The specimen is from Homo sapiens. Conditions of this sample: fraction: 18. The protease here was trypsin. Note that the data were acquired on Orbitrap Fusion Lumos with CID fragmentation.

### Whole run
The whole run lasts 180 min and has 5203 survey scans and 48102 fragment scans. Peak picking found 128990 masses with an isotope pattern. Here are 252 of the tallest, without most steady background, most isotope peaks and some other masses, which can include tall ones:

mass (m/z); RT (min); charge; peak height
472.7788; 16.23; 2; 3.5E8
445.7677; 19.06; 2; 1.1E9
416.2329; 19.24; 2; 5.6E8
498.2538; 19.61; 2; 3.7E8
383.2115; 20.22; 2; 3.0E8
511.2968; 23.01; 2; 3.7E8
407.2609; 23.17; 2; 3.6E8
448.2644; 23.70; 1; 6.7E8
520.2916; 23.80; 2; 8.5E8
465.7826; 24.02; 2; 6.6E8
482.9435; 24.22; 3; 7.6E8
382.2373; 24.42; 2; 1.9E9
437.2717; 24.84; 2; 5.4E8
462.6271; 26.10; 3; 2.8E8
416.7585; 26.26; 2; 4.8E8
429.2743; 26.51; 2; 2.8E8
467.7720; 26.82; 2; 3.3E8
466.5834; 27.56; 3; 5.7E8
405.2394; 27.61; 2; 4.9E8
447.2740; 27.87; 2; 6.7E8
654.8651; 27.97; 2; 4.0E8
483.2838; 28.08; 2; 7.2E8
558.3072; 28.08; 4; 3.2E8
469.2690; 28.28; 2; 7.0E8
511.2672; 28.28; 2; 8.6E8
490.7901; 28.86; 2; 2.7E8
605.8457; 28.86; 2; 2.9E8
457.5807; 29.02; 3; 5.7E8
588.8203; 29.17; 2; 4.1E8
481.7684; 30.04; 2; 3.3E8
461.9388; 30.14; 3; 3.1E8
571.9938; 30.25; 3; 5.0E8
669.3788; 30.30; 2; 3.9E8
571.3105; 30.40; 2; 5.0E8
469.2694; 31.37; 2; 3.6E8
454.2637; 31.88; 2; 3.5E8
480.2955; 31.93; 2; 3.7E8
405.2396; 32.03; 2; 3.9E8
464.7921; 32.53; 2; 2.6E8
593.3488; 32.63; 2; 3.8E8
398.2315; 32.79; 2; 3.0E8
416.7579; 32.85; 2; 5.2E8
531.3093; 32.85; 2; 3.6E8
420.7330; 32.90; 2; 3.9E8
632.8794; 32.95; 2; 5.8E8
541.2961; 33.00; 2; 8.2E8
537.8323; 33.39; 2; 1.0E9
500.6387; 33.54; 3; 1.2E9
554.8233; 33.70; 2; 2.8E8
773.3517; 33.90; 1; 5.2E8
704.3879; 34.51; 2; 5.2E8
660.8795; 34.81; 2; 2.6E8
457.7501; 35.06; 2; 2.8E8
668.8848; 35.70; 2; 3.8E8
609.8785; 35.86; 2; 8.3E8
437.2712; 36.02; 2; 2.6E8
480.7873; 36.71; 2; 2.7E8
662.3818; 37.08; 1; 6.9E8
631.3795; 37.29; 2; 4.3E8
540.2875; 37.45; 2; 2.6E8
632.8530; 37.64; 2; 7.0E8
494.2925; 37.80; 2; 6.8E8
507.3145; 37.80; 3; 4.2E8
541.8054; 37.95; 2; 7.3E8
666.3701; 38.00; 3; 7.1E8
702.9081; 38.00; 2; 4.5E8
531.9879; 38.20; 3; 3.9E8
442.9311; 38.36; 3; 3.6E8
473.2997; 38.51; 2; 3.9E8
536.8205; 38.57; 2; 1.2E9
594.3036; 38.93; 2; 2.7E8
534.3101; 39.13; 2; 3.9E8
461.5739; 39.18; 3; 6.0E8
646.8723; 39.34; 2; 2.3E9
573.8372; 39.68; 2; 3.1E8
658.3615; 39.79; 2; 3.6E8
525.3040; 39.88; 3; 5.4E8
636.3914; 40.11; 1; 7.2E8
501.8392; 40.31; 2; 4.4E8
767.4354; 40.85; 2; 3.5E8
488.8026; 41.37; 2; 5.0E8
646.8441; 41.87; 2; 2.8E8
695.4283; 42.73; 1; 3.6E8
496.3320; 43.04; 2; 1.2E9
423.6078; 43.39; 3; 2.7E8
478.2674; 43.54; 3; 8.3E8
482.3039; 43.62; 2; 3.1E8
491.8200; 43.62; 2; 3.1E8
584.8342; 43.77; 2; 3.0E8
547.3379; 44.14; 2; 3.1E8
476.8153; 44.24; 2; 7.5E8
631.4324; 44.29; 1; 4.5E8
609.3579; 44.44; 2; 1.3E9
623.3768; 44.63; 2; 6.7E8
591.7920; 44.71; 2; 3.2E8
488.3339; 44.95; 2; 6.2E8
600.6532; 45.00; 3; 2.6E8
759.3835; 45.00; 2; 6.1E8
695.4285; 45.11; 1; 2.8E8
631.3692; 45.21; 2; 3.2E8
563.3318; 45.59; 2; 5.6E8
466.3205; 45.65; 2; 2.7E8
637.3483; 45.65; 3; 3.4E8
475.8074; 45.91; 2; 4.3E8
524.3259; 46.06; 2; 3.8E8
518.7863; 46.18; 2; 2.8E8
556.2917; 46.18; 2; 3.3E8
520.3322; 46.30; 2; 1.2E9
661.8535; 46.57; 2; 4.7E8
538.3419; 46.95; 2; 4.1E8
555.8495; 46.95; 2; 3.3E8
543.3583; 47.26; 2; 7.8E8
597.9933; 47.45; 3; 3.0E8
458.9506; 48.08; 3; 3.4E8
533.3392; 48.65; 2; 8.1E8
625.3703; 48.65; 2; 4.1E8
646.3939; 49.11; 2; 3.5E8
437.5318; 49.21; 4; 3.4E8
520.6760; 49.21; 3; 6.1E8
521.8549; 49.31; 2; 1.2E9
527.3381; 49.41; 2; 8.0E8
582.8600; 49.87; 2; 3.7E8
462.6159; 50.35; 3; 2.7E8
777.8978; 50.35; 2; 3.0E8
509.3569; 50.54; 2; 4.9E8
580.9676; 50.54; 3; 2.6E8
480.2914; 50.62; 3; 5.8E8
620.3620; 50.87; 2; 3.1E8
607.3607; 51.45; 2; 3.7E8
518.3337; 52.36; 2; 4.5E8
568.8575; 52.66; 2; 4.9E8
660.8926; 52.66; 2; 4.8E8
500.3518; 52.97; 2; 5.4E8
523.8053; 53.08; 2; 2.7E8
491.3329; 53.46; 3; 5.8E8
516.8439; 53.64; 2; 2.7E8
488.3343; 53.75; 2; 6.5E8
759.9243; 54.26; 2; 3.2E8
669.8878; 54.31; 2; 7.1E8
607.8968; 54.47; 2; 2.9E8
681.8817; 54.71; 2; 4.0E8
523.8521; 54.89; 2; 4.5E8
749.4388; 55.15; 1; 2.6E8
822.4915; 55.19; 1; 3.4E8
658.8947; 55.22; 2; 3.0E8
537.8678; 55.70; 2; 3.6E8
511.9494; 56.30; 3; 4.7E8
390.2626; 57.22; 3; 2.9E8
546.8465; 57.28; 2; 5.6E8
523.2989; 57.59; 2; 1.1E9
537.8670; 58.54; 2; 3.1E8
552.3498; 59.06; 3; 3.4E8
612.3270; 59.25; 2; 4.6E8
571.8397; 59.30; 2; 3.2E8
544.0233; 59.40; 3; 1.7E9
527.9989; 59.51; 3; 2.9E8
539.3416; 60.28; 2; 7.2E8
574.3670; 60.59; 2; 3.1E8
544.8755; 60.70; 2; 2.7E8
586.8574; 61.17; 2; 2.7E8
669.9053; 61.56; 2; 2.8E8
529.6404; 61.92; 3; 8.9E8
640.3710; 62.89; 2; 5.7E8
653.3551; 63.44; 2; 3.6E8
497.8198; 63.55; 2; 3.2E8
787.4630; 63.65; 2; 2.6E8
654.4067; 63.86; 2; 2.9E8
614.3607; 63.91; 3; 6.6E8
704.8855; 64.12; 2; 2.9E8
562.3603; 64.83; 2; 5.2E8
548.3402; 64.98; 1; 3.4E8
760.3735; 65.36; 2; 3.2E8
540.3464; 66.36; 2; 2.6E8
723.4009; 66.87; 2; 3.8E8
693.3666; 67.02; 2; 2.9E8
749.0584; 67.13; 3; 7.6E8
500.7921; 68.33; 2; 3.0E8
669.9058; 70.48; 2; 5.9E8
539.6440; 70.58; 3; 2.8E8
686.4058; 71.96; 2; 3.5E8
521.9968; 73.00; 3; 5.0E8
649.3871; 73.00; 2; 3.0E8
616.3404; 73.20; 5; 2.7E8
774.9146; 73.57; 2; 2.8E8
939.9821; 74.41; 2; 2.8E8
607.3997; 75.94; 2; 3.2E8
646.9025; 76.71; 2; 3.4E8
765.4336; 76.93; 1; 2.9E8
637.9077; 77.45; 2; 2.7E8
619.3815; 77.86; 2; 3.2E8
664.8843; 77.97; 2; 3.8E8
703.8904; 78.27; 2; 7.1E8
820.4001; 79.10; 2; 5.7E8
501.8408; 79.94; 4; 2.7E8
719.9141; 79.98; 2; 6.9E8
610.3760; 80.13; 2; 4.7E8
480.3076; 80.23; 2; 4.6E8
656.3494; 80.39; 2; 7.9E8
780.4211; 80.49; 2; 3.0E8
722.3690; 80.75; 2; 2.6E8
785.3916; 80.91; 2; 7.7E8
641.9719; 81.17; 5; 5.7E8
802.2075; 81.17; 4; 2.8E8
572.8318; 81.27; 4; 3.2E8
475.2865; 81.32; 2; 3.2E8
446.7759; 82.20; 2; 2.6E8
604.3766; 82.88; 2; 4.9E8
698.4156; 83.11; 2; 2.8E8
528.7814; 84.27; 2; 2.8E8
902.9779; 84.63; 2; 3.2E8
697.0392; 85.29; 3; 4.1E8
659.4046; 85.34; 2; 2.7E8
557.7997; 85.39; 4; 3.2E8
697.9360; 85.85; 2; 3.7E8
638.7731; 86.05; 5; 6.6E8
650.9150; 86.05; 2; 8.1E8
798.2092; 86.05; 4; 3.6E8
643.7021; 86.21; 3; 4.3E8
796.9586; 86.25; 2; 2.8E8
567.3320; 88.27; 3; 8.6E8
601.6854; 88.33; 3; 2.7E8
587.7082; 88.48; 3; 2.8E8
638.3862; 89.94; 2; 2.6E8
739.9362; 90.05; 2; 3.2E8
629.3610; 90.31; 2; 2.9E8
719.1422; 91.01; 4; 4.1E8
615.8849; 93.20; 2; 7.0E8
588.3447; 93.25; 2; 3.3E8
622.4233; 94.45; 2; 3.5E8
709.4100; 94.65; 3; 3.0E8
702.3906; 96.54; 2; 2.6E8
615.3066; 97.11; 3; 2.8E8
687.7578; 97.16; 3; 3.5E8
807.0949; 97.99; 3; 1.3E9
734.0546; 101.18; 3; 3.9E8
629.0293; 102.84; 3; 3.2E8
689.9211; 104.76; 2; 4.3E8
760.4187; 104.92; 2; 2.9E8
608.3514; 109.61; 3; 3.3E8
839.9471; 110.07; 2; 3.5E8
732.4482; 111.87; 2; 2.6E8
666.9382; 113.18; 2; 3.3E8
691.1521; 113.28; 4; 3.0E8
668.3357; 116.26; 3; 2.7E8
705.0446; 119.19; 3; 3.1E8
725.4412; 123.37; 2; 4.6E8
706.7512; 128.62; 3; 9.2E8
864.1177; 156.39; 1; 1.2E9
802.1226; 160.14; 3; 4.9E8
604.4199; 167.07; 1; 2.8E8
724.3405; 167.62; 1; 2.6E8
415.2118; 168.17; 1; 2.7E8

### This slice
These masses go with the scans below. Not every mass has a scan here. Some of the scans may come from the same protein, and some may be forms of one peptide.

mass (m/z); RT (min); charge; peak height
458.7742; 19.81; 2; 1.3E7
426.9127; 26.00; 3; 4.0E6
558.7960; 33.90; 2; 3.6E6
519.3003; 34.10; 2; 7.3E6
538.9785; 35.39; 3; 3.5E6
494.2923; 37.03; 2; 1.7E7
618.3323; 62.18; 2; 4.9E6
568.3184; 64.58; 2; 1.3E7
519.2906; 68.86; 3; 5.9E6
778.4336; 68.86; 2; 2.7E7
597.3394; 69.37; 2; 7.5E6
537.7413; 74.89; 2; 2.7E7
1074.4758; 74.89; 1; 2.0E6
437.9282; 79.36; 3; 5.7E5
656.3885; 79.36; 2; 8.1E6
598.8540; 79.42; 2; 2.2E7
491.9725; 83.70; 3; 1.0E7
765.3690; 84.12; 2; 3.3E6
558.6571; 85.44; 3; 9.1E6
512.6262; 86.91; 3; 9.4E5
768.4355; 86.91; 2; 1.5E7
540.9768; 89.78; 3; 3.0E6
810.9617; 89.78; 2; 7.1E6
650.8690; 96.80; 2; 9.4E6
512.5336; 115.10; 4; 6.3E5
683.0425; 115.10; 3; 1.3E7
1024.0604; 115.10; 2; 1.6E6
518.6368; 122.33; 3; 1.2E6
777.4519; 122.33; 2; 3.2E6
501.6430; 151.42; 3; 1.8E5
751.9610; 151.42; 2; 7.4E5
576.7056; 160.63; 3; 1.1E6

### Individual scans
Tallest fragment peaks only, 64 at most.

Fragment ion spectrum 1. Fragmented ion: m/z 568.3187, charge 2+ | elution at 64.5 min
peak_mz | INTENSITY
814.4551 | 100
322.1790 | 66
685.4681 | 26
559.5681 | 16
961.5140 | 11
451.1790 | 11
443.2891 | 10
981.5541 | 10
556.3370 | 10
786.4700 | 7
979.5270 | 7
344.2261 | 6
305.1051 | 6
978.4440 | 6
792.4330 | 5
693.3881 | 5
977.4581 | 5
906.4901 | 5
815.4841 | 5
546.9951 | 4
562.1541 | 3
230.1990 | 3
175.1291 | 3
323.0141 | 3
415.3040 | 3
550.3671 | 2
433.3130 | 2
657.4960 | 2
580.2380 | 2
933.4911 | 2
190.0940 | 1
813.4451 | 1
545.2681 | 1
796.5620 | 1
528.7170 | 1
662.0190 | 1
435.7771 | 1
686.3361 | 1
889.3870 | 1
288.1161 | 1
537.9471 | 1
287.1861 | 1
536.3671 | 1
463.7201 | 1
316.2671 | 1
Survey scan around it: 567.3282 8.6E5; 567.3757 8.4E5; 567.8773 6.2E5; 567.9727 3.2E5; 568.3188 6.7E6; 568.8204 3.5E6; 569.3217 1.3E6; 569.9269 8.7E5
Rank 1: (+229.16)-NVIEEFR
Estimated confidence: 0.95
Peak annotations:
322.18 → y2
344.23 → b1
415.30 → a2
443.29 → b2
693.39 → y5
786.47 → a5
792.43 → y6
814.46 → b5
961.51 → b6

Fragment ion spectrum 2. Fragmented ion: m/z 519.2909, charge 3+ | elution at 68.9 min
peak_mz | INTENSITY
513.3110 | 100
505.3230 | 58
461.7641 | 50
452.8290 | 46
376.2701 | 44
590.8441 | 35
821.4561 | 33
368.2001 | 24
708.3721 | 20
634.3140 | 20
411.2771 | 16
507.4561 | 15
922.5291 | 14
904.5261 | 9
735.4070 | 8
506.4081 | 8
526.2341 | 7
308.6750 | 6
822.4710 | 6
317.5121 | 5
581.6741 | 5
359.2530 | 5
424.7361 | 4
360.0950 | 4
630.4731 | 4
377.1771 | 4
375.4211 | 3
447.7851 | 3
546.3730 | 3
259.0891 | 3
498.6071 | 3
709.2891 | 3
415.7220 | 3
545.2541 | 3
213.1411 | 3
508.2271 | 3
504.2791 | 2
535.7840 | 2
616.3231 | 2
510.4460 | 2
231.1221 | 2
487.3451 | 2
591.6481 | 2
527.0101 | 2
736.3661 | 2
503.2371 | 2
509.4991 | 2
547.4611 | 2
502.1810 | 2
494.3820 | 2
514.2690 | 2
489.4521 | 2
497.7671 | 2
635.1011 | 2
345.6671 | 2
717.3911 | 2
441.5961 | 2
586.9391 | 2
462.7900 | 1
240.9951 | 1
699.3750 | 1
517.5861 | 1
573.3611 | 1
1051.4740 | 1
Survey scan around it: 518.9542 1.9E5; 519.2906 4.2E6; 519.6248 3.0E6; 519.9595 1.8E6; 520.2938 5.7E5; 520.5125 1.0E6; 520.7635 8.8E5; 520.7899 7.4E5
Rank 1: (+229.16)-DVTYLTEEK(+229.16)
Estimated confidence: 0.98
Peak annotations:
308.68 → y3-H2O^2
359.25 → y1-NH3
368.20 → y4^2
376.27 → y1
424.74 → y5^2
497.77 → y6-NH3^2
505.32 → y2
616.32 → y3-H2O
708.37 → b4
717.39 → y4-H2O
735.41 → y4
821.46 → b5
822.47 → b5 M+1
904.53 → b6-H2O
922.53 → b6

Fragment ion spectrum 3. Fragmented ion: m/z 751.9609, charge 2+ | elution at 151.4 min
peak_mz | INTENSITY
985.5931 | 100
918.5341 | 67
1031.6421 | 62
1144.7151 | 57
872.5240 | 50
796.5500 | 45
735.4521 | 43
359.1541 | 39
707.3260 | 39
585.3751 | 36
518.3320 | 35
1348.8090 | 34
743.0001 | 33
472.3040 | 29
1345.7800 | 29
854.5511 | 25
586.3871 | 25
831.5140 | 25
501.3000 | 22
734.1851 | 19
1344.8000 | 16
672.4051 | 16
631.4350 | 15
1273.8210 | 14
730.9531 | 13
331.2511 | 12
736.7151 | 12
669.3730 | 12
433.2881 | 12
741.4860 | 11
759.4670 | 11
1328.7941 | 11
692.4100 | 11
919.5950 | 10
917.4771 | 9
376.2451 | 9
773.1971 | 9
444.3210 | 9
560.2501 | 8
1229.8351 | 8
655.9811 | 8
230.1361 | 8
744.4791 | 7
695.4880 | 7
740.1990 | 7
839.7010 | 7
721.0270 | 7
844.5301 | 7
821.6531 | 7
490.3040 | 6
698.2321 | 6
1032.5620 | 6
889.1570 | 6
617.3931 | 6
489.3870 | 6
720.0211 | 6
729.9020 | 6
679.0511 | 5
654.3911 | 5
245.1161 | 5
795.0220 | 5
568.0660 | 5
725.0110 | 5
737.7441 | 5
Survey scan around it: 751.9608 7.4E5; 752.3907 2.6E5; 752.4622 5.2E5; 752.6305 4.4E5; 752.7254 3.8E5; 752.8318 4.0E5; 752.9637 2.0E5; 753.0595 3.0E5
Rank 1: (+229.16)-EILSSLLPFVR
Estimated confidence: 0.99
Peak annotations:
472.30 → b2
501.30 → y4-NH3
585.38 → b3
586.39 → b3 M+1
654.39 → b4-H2O
672.41 → b4
744.48 → y6
759.47 → b5
831.51 → y7
844.53 → a6
854.55 → b6-H2O
872.52 → b6
918.53 → y8
985.59 → b7
1031.64 → y9
1144.72 → y10
1328.79 → b10

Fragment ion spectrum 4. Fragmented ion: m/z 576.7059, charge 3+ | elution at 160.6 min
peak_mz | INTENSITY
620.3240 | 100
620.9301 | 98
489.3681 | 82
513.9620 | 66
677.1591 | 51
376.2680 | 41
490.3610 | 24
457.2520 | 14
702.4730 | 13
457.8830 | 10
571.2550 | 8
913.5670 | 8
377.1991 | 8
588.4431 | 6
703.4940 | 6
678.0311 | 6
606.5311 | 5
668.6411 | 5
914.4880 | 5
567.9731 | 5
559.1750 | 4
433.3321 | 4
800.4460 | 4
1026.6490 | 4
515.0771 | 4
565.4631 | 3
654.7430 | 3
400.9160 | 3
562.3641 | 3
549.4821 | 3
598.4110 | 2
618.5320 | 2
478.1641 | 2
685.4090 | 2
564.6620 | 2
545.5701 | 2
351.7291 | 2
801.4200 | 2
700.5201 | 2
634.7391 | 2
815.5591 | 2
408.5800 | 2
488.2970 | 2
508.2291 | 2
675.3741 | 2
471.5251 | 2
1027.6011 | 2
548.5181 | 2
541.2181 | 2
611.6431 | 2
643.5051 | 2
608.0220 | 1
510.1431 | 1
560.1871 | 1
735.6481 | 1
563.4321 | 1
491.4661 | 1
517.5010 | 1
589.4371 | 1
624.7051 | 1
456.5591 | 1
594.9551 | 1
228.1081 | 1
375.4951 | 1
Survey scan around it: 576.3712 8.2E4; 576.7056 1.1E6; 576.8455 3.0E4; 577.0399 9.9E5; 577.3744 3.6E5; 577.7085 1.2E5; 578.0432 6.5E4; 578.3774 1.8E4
Rank 1: (+229.16)-TVLQELINVLK(+229.16)
Estimated confidence: 0.99
Peak annotations:
351.73 → y4^2
376.27 → y1
489.37 → y2
588.44 → y3
589.44 → y3 M+1
702.47 → y4
800.45 → b5
815.56 → y5
913.57 → b6
1026.65 → b7

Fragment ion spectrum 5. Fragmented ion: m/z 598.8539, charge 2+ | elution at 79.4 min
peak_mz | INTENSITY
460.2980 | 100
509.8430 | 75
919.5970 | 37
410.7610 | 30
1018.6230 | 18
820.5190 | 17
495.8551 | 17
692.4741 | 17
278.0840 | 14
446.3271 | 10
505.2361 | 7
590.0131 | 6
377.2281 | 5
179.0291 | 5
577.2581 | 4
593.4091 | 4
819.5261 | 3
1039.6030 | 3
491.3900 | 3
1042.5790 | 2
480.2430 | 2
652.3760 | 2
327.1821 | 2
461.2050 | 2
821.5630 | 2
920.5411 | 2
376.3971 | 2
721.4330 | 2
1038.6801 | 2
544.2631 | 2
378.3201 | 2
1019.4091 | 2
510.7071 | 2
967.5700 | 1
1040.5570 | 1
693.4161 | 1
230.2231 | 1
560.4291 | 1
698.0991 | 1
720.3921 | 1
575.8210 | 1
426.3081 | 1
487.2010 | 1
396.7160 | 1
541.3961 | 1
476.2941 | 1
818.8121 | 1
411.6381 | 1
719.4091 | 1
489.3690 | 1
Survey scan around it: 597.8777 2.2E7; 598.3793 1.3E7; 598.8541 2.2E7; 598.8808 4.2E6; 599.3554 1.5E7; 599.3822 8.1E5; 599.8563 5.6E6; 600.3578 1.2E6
Rank 1: (+229.16)-LHIVQVVC(+57.02)
Estimated confidence: 0.85
Peak annotations:
410.76 → b5^2
460.30 → b6^2
505.24 → y4
509.84 → b7^2
593.41 → b3
692.47 → b4
820.52 → b5
919.60 → b6
1018.62 → b7

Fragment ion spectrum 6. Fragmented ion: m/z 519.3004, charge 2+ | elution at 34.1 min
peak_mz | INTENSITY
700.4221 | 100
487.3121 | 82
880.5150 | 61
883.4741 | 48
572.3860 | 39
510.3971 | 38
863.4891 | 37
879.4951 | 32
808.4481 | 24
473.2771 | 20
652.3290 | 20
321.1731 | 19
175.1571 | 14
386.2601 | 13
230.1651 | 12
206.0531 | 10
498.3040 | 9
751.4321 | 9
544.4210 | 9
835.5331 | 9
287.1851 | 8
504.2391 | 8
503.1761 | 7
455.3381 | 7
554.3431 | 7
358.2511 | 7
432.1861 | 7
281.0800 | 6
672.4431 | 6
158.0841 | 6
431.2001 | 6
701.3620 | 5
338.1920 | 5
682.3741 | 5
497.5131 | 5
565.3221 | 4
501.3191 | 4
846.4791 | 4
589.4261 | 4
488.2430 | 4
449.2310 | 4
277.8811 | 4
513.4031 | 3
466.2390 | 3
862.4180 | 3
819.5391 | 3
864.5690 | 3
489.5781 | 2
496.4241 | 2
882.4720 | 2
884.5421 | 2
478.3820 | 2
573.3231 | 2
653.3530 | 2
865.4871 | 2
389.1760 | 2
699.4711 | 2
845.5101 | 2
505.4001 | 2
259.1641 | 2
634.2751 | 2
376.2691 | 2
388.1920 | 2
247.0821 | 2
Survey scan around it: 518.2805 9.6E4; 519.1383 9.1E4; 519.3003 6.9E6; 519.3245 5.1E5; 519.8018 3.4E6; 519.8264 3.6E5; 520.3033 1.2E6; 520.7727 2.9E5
Rank 1: (+229.16)-GVSVQYR
Estimated confidence: 0.99
Peak annotations:
287.19 → b1
338.19 → y2
358.25 → a2
386.26 → b2
449.23 → y3-NH3
466.24 → y3
473.28 → b3
554.34 → b4-H2O
565.32 → y4
652.33 → y5
700.42 → b5
751.43 → y6
846.48 → b6-NH3
863.49 → b6

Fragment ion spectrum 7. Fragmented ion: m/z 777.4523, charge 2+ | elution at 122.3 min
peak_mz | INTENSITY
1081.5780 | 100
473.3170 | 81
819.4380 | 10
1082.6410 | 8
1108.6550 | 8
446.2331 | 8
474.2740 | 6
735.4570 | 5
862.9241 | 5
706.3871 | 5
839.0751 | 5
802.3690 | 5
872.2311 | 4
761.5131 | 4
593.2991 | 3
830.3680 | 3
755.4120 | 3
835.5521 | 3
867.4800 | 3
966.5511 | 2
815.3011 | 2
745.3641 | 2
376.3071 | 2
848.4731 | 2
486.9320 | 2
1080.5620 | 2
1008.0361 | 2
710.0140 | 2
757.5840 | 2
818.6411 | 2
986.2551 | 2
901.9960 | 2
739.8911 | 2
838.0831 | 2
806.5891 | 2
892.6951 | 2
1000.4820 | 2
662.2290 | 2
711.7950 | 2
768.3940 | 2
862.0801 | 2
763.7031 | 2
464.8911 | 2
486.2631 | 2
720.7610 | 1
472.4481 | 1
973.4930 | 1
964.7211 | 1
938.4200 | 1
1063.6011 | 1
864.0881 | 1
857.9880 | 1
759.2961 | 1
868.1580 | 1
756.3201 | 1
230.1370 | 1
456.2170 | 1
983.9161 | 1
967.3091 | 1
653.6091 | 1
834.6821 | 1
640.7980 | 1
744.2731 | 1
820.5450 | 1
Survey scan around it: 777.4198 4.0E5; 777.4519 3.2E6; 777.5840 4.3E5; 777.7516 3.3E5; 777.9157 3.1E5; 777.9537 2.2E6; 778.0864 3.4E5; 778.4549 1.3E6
Rank 1: (+229.16)-TDFLIFDPK(+229.16)
Estimated confidence: 0.98
Peak annotations:
446.23 → b2
473.32 → y2
593.30 → b3
706.39 → b4
819.44 → b5
848.47 → y5
966.55 → b6
1063.60 → b7-H2O
1081.58 → b7
1108.66 → y7

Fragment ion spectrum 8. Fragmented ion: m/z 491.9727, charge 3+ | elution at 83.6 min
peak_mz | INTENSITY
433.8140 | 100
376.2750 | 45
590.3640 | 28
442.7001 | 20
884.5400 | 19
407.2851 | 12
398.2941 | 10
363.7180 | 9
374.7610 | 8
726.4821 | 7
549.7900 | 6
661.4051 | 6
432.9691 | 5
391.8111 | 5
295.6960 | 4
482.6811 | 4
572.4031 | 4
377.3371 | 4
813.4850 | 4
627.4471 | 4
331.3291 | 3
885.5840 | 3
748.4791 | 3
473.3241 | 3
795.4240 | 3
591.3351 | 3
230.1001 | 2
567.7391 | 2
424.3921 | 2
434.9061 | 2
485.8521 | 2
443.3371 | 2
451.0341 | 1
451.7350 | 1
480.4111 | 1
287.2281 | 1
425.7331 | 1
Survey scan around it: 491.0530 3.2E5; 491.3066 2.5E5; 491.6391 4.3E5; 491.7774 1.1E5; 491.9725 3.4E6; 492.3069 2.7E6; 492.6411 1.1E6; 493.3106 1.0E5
Rank 1: (+229.16)-GILNVSAVDK(+229.16)
Estimated confidence: 0.60
Peak annotations:
295.70 → y3^2
376.28 → y1
590.36 → y3
661.41 → y4
726.48 → b5
813.49 → b6
884.54 → b7

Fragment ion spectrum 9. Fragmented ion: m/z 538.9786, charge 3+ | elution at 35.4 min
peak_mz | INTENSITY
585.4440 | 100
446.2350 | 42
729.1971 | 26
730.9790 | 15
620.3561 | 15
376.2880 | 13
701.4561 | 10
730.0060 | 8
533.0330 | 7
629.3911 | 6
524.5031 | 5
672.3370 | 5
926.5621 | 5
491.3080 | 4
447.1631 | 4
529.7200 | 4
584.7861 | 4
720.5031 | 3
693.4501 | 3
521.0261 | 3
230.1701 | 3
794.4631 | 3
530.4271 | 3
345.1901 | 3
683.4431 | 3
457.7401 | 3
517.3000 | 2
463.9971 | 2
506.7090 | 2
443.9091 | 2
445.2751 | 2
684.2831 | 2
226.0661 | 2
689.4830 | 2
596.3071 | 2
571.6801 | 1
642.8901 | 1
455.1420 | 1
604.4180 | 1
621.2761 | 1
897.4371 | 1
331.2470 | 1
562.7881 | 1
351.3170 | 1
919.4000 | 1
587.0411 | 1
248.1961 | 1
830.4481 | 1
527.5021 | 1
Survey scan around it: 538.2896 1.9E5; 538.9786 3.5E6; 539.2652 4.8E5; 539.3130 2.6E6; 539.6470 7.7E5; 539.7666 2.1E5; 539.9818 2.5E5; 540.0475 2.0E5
Rank 1: (+229.16)-TDSRPQPLDK(+229.16)
Estimated confidence: 0.99
Peak annotations:
230.17 → cleaved tag
345.19 → b4^2
376.29 → y1
446.24 → b2
457.74 → b6^2
491.31 → y2
620.36 → b9^2
642.89 → y9^2
672.34 → b4-NH3
683.44 → y4-H2O
701.46 → y4
897.44 → b6-NH3
926.56 → y6

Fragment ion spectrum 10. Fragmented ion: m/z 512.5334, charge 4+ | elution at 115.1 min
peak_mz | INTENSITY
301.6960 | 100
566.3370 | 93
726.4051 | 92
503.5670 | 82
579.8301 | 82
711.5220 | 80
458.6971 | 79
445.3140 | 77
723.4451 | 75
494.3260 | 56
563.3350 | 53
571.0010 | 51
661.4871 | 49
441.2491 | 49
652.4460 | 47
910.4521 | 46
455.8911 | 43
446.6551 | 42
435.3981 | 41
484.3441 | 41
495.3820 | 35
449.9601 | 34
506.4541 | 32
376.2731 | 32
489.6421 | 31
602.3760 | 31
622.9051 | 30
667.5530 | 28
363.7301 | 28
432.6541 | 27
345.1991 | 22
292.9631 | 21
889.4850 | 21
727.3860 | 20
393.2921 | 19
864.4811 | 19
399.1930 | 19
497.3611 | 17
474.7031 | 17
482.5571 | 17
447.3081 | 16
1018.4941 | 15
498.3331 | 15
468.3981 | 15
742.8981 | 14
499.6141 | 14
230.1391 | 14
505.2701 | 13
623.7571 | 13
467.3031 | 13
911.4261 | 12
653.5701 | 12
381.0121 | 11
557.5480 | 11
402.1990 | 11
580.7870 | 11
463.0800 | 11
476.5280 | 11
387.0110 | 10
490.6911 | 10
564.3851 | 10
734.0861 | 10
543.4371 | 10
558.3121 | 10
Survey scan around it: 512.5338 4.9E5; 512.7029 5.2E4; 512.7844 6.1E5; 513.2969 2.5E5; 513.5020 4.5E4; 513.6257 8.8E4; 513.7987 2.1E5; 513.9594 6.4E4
Rank 1: (+229.16)-SVFYYEILNSPEK(+229.16)
Estimated confidence: 0.99
Peak annotations:
301.70 → y3^2
345.20 → y4^2
376.27 → y1
563.34 → b3
579.83 → y8^2
602.38 → y3
726.41 → b4
742.90 → y10^2
889.49 → b5
1018.49 → b6

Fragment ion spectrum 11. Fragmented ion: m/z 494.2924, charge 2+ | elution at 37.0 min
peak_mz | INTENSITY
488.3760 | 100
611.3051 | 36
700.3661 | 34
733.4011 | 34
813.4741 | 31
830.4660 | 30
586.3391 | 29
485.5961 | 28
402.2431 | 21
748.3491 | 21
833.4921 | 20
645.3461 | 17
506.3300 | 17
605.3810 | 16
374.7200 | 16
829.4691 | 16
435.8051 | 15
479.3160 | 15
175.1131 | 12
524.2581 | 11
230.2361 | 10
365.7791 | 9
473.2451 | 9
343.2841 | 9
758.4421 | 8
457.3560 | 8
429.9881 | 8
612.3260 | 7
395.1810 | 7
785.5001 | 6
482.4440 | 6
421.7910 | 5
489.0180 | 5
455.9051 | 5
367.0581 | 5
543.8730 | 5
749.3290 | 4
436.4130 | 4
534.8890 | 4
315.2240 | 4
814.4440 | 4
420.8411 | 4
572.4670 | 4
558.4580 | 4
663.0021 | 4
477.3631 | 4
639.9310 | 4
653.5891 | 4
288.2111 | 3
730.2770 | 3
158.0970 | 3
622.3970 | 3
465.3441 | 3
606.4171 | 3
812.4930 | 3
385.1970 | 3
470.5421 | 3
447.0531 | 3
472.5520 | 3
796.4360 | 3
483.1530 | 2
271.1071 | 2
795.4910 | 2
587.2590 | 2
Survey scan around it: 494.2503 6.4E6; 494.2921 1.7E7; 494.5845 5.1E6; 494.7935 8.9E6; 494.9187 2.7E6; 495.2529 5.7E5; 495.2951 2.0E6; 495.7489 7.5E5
Rank 1: (+229.16)-GDALNLR
Estimated confidence: 0.95
Peak annotations:
158.10 → y1-NH3
175.11 → y1
288.21 → y2
402.24 → y3
473.25 → b3
586.34 → b4
700.37 → b5
796.44 → b6-NH3
813.47 → b6

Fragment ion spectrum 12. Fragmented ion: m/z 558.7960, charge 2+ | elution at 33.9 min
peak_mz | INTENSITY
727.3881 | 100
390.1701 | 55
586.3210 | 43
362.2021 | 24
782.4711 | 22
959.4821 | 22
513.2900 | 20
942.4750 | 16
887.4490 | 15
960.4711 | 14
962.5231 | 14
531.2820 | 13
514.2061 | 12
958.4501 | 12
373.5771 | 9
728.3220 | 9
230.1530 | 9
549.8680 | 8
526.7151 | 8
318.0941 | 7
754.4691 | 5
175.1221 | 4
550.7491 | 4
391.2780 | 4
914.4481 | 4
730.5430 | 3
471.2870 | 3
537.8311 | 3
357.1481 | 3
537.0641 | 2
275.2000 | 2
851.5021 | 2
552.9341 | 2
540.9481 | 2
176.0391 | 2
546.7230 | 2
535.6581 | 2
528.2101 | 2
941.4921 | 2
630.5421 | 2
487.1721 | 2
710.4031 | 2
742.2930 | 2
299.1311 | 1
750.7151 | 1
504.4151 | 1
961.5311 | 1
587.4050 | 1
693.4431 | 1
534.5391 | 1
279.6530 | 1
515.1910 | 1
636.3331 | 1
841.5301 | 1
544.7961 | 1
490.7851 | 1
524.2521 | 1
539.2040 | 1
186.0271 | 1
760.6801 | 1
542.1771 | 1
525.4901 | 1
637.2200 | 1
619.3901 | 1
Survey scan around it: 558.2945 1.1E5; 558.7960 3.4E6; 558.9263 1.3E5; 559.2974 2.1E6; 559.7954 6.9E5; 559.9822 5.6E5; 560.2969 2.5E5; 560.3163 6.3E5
Rank 1: (+229.16)-C(+57.02)PVPVC(+57.02)R
Estimated confidence: 0.95
Peak annotations:
175.12 → y1
362.20 → a1
531.28 → y4
586.32 → b3
727.39 → y6
782.47 → b5
942.48 → b6

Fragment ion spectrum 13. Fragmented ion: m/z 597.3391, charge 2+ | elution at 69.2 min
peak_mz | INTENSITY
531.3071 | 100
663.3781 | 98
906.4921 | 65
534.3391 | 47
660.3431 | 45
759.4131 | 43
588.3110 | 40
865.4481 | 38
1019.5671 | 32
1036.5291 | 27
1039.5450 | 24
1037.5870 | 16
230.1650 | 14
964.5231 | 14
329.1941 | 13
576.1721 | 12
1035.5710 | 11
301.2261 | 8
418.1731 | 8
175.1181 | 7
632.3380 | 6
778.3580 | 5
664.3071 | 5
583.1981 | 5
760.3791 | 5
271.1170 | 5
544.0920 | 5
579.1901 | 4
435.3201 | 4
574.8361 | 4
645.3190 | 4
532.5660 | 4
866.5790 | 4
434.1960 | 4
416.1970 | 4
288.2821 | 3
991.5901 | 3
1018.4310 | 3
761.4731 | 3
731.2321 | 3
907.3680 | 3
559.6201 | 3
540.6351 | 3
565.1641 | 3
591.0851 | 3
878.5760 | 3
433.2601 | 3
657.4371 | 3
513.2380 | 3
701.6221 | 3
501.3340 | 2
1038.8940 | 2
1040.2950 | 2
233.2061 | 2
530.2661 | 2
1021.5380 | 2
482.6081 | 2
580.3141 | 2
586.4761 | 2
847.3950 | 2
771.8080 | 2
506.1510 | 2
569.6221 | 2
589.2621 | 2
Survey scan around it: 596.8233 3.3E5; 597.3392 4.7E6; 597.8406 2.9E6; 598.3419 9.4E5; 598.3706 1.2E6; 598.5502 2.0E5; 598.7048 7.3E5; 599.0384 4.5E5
Rank 1: (+229.16)-VSDEVFIR
Estimated confidence: 0.98
Peak annotations:
175.12 → y1
531.31 → b3
534.34 → y4
660.34 → b4
663.38 → y5
759.41 → b5
760.38 → y6-H2O
865.45 → y7
906.49 → b6
1019.57 → b7

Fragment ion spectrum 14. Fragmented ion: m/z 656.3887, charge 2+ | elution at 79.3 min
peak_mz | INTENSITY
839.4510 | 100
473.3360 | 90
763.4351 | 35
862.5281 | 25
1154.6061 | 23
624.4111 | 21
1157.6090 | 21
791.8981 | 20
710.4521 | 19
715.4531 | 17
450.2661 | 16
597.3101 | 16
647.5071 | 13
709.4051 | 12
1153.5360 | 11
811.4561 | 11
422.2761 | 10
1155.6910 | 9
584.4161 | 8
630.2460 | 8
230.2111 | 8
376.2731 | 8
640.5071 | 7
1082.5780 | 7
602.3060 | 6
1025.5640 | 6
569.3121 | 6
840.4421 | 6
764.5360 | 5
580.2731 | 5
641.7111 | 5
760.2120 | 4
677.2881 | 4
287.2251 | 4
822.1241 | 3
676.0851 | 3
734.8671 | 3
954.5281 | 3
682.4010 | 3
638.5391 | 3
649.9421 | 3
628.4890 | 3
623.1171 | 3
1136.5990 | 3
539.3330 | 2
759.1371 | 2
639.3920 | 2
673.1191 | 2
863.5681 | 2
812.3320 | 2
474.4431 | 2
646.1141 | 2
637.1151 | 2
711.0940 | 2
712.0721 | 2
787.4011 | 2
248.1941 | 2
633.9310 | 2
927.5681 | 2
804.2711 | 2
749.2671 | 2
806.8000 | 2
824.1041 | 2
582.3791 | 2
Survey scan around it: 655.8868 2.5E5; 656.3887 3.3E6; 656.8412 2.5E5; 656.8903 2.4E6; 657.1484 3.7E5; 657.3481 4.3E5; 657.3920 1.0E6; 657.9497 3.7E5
Rank 1: (+229.16)-GYFLEPK(+229.16)
Estimated confidence: 0.99
Peak annotations:
376.27 → y1
422.28 → a2
450.27 → b2
473.34 → y2
569.31 → a3
597.31 → b3
715.45 → y4
811.46 → a5
839.45 → b5
840.44 → b5 M+1
862.53 → y5
1025.56 → y6

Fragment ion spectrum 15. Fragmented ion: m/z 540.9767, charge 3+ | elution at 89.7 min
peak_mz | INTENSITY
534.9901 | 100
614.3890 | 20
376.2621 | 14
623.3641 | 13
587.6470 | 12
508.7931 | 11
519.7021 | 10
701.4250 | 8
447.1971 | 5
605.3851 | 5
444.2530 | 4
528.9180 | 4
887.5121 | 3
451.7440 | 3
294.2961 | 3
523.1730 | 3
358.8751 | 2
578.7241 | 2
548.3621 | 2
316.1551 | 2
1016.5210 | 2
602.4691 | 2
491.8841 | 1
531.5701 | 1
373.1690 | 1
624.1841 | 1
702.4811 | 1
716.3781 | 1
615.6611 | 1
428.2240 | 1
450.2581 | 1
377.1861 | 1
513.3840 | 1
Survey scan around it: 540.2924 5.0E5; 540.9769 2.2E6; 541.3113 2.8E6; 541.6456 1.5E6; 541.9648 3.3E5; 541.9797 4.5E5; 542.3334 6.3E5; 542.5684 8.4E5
Rank 1: (+229.16)-C(+57.02)VLVWEGTAK(+229.16)
Estimated confidence: 0.99
Peak annotations:
451.74 → y6-H2O^2
534.99 → p-H2O^3
548.36 → y3
605.39 → y4
701.43 → b4
887.51 → b5
1016.52 → b6

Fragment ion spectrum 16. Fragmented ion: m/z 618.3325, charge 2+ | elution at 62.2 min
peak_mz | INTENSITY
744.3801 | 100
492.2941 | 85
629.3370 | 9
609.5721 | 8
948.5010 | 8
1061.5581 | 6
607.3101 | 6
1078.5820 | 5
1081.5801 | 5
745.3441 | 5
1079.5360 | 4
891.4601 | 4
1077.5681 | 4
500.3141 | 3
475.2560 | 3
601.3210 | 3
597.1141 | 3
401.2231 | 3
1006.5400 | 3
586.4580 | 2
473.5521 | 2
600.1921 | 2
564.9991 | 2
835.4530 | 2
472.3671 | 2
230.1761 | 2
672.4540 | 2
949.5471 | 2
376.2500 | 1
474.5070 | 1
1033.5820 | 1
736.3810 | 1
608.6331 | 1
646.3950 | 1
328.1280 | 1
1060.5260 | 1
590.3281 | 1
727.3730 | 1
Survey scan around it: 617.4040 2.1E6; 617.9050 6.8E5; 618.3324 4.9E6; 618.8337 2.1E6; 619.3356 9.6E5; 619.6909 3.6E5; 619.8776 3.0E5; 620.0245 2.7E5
Rank 1: (+229.16)-GNVEDFGLR
Estimated confidence: 0.99
Peak annotations:
230.18 → cleaved tag
401.22 → b2
475.26 → y8^2
492.29 → y4
500.31 → b3
607.31 → y5
629.34 → b4
727.37 → b5-NH3
736.38 → y6
744.38 → b5
835.45 → y7
891.46 → b6
948.50 → b7
1061.56 → b8

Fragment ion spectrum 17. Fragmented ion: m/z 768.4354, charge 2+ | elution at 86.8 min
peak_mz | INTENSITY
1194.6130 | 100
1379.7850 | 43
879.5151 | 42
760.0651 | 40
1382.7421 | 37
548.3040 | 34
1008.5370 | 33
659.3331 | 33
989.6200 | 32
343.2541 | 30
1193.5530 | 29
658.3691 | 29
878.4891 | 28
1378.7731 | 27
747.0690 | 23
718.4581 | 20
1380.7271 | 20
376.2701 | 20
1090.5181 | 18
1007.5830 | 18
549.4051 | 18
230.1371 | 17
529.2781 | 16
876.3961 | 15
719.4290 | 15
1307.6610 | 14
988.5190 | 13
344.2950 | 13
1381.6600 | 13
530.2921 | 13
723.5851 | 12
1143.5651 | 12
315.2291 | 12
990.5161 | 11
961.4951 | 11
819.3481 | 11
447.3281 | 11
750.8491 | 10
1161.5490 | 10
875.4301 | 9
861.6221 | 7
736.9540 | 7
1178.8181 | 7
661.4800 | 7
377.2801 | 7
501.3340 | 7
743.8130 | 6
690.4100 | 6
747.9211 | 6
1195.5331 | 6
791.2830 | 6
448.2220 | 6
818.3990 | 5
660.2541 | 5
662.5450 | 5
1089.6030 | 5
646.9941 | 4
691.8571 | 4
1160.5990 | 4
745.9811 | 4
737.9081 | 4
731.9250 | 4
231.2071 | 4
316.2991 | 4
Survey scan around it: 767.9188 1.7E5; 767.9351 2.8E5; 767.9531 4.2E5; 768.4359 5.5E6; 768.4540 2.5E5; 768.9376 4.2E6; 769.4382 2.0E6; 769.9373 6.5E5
Rank 1: (+229.16)-IWEC(+57.02)GITAK(+229.16)
Estimated confidence: 0.99
Peak annotations:
343.25 → b1
376.27 → y1
377.28 → y1 M+1
447.33 → y2
501.33 → a2
658.37 → b3
718.46 → y5
818.40 → b4
875.43 → b5
878.49 → y6
988.52 → b6
990.52 → y7-NH3
1089.60 → b7
1160.60 → b8

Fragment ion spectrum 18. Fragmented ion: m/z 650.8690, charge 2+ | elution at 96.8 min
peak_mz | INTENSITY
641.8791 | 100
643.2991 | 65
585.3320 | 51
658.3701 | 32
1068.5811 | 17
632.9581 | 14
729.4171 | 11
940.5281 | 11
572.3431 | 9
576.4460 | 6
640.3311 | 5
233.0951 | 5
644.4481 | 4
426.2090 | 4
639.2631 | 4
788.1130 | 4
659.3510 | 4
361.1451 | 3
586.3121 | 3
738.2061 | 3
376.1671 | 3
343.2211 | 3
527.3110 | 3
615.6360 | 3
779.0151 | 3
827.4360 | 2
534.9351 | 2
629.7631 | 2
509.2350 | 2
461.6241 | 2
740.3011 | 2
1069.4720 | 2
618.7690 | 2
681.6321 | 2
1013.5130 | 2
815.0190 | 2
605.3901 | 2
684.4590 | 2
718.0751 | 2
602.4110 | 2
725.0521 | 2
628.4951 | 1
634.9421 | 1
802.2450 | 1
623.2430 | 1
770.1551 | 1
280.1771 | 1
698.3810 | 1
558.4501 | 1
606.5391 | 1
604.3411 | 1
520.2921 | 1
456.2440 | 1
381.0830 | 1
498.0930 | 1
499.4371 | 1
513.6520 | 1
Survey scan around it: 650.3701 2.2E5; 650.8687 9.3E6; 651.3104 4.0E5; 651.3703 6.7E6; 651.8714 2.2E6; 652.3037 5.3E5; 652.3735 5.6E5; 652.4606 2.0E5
Rank 1: (+229.16)-NDLAPSLQTL
Estimated confidence: 0.99
Peak annotations:
572.34 → b3
641.88 → p-H2O^2
658.37 → y6
729.42 → y7
827.44 → b6
940.53 → b7
1068.58 → b8

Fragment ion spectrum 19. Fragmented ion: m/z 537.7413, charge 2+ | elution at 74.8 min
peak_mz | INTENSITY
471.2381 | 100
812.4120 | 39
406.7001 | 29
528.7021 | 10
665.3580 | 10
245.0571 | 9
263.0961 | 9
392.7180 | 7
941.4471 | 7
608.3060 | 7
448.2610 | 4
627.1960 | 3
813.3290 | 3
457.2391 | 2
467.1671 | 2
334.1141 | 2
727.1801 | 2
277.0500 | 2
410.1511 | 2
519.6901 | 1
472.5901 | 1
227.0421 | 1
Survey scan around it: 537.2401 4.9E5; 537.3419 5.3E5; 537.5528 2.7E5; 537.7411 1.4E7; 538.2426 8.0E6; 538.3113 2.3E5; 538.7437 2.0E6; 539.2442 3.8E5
Rank 1: (+229.16)-AFC(+57.02)GFED
Estimated confidence: 0.99
Peak annotations:
263.10 → y2
410.15 → y3
448.26 → b2
467.17 → y4
608.31 → b3
627.20 → y5
812.41 → b5
941.45 → b6

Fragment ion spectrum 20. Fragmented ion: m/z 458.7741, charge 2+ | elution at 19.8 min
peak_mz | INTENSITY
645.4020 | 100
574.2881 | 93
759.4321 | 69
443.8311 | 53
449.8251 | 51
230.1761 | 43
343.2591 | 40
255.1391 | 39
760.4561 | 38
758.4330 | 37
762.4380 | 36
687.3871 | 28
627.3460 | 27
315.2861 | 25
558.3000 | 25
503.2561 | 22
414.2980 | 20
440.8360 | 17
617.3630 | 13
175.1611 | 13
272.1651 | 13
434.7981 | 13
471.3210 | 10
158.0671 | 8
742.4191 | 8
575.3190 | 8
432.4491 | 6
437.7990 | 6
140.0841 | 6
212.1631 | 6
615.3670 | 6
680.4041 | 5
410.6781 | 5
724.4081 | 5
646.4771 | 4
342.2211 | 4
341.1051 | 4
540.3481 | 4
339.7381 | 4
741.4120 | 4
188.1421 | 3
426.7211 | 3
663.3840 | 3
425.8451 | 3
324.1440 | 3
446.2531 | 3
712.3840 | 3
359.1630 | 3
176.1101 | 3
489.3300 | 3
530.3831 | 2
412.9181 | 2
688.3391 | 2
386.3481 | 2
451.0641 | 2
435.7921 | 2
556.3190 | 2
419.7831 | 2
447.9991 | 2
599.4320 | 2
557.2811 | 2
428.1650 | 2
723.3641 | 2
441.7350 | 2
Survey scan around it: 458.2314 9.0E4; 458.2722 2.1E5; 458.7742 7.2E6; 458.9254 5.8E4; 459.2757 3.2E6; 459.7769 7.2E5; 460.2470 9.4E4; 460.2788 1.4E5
Rank 1: (+229.16)-IAGSSPR
Estimated confidence: 0.85
Not ruled out: (+229.16)-LAGSSPR - 0.15
Leucine and isoleucine cannot be told apart here.
Peak annotations (best match):
230.18 → cleaved tag
255.14 → y2-NH3
272.17 → y2
343.26 → b1
414.30 → b2
446.25 → y4
471.32 → b3
503.26 → y5
540.35 → b4-H2O
557.28 → y6-NH3
574.29 → y6
627.35 → b5-H2O
645.40 → b5
724.41 → b6-H2O
742.42 → b6

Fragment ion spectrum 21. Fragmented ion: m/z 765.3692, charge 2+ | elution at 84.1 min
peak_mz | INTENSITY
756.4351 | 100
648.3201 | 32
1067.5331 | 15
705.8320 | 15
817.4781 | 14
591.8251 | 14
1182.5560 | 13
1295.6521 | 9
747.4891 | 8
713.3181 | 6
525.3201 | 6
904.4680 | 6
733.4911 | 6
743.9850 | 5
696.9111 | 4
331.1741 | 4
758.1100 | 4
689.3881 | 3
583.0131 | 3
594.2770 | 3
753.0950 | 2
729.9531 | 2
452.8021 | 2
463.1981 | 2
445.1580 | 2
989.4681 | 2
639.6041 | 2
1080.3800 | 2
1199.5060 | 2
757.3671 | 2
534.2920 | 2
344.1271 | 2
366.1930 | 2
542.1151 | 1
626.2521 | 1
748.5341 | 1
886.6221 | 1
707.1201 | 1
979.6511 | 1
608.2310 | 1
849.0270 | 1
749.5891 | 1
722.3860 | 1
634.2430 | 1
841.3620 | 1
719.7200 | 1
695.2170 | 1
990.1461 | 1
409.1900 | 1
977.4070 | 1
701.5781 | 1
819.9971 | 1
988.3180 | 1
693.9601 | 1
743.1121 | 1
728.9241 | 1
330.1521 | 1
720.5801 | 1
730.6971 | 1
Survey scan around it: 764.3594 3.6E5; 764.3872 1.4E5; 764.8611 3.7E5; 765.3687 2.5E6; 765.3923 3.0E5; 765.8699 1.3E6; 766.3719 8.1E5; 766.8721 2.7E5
Rank 1: (+229.16)-TPNFQSYDLDT
Estimated confidence: 0.99
Peak annotations:
463.20 → y4
626.25 → y5
689.39 → b4
713.32 → y6
841.36 → y7
904.47 → b6
1067.53 → b7
1182.56 → b8
1199.51 → y10
1295.65 → b9

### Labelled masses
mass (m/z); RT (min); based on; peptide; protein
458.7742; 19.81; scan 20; (+229.16)-IAGSSPR; NCAPD3 (or a close relative)
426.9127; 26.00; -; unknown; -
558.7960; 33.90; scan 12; (+229.16)-C(+57.02)PVPVC(+57.02)R; MCM8
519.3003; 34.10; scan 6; (+229.16)-GVSVQYR; GPCPD1
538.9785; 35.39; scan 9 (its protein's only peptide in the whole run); (+229.16)-TDSRPQPLDK(+229.16); NSD1 (rests on one peptide)
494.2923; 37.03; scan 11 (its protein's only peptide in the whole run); (+229.16)-GDALNLR; ZSCAN5C (or a close relative) (rests on one peptide)
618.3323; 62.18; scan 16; (+229.16)-GNVEDFGLR; MIGA1
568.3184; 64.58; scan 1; (+229.16)-NVIEEFR; SMYD2
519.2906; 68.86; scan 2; (+229.16)-DVTYLTEEK(+229.16); UBE3A
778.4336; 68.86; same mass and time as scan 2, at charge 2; (+229.16)-DVTYLTEEK(+229.16); UBE3A
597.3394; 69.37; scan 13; (+229.16)-VSDEVFIR; PYGB
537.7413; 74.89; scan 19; (+229.16)-AFC(+57.02)GFED; PLEC
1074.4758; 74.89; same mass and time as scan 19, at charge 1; (+229.16)-AFC(+57.02)GFED; PLEC
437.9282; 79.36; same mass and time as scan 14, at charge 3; (+229.16)-GYFLEPK(+229.16); GPCPD1
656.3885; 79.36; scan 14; (+229.16)-GYFLEPK(+229.16); GPCPD1
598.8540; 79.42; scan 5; (+229.16)-LHIVQVVC(+57.02); CLIC1
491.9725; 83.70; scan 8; (+229.16)-GILNVSAVDK(+229.16) (uncertain); HSPA8, if the peptide is right
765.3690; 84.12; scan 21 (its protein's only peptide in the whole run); (+229.16)-TPNFQSYDLDT; LRIG3 (rests on one peptide)
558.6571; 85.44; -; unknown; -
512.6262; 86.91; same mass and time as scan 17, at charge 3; (+229.16)-IWEC(+57.02)GITAK(+229.16); RNH1
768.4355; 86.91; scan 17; (+229.16)-IWEC(+57.02)GITAK(+229.16); RNH1
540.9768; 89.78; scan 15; (+229.16)-C(+57.02)VLVWEGTAK(+229.16); PRPF3
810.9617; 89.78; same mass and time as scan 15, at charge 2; (+229.16)-C(+57.02)VLVWEGTAK(+229.16); PRPF3
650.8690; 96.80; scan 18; (+229.16)-NDLAPSLQTL; ACOT11
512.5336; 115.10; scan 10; (+229.16)-SVFYYEILNSPEK(+229.16); YWHAB (or a close relative)
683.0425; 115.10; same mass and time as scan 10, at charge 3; (+229.16)-SVFYYEILNSPEK(+229.16); YWHAB (or a close relative)
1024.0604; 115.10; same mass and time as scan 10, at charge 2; (+229.16)-SVFYYEILNSPEK(+229.16); YWHAB (or a close relative)
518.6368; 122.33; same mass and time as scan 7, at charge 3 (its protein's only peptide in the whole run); (+229.16)-TDFLIFDPK(+229.16); HPSE (rests on one peptide)
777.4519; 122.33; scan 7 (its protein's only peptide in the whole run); (+229.16)-TDFLIFDPK(+229.16); HPSE (rests on one peptide)
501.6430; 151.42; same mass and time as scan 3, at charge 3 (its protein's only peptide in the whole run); (+229.16)-EILSSLLPFVR; BTBD7 (rests on one peptide)
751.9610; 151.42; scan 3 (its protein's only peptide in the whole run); (+229.16)-EILSSLLPFVR; BTBD7 (rests on one peptide)
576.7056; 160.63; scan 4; (+229.16)-TVLQELINVLK(+229.16); KIF11

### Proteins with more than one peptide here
- Scans 6 and 14: 2 peptides of Glycerophosphocholine phosphodiesterase GPCPD1 (GPCPD1, Q9NPB8). These scans cover residues 61-67 and 71-77 of its 672 residues.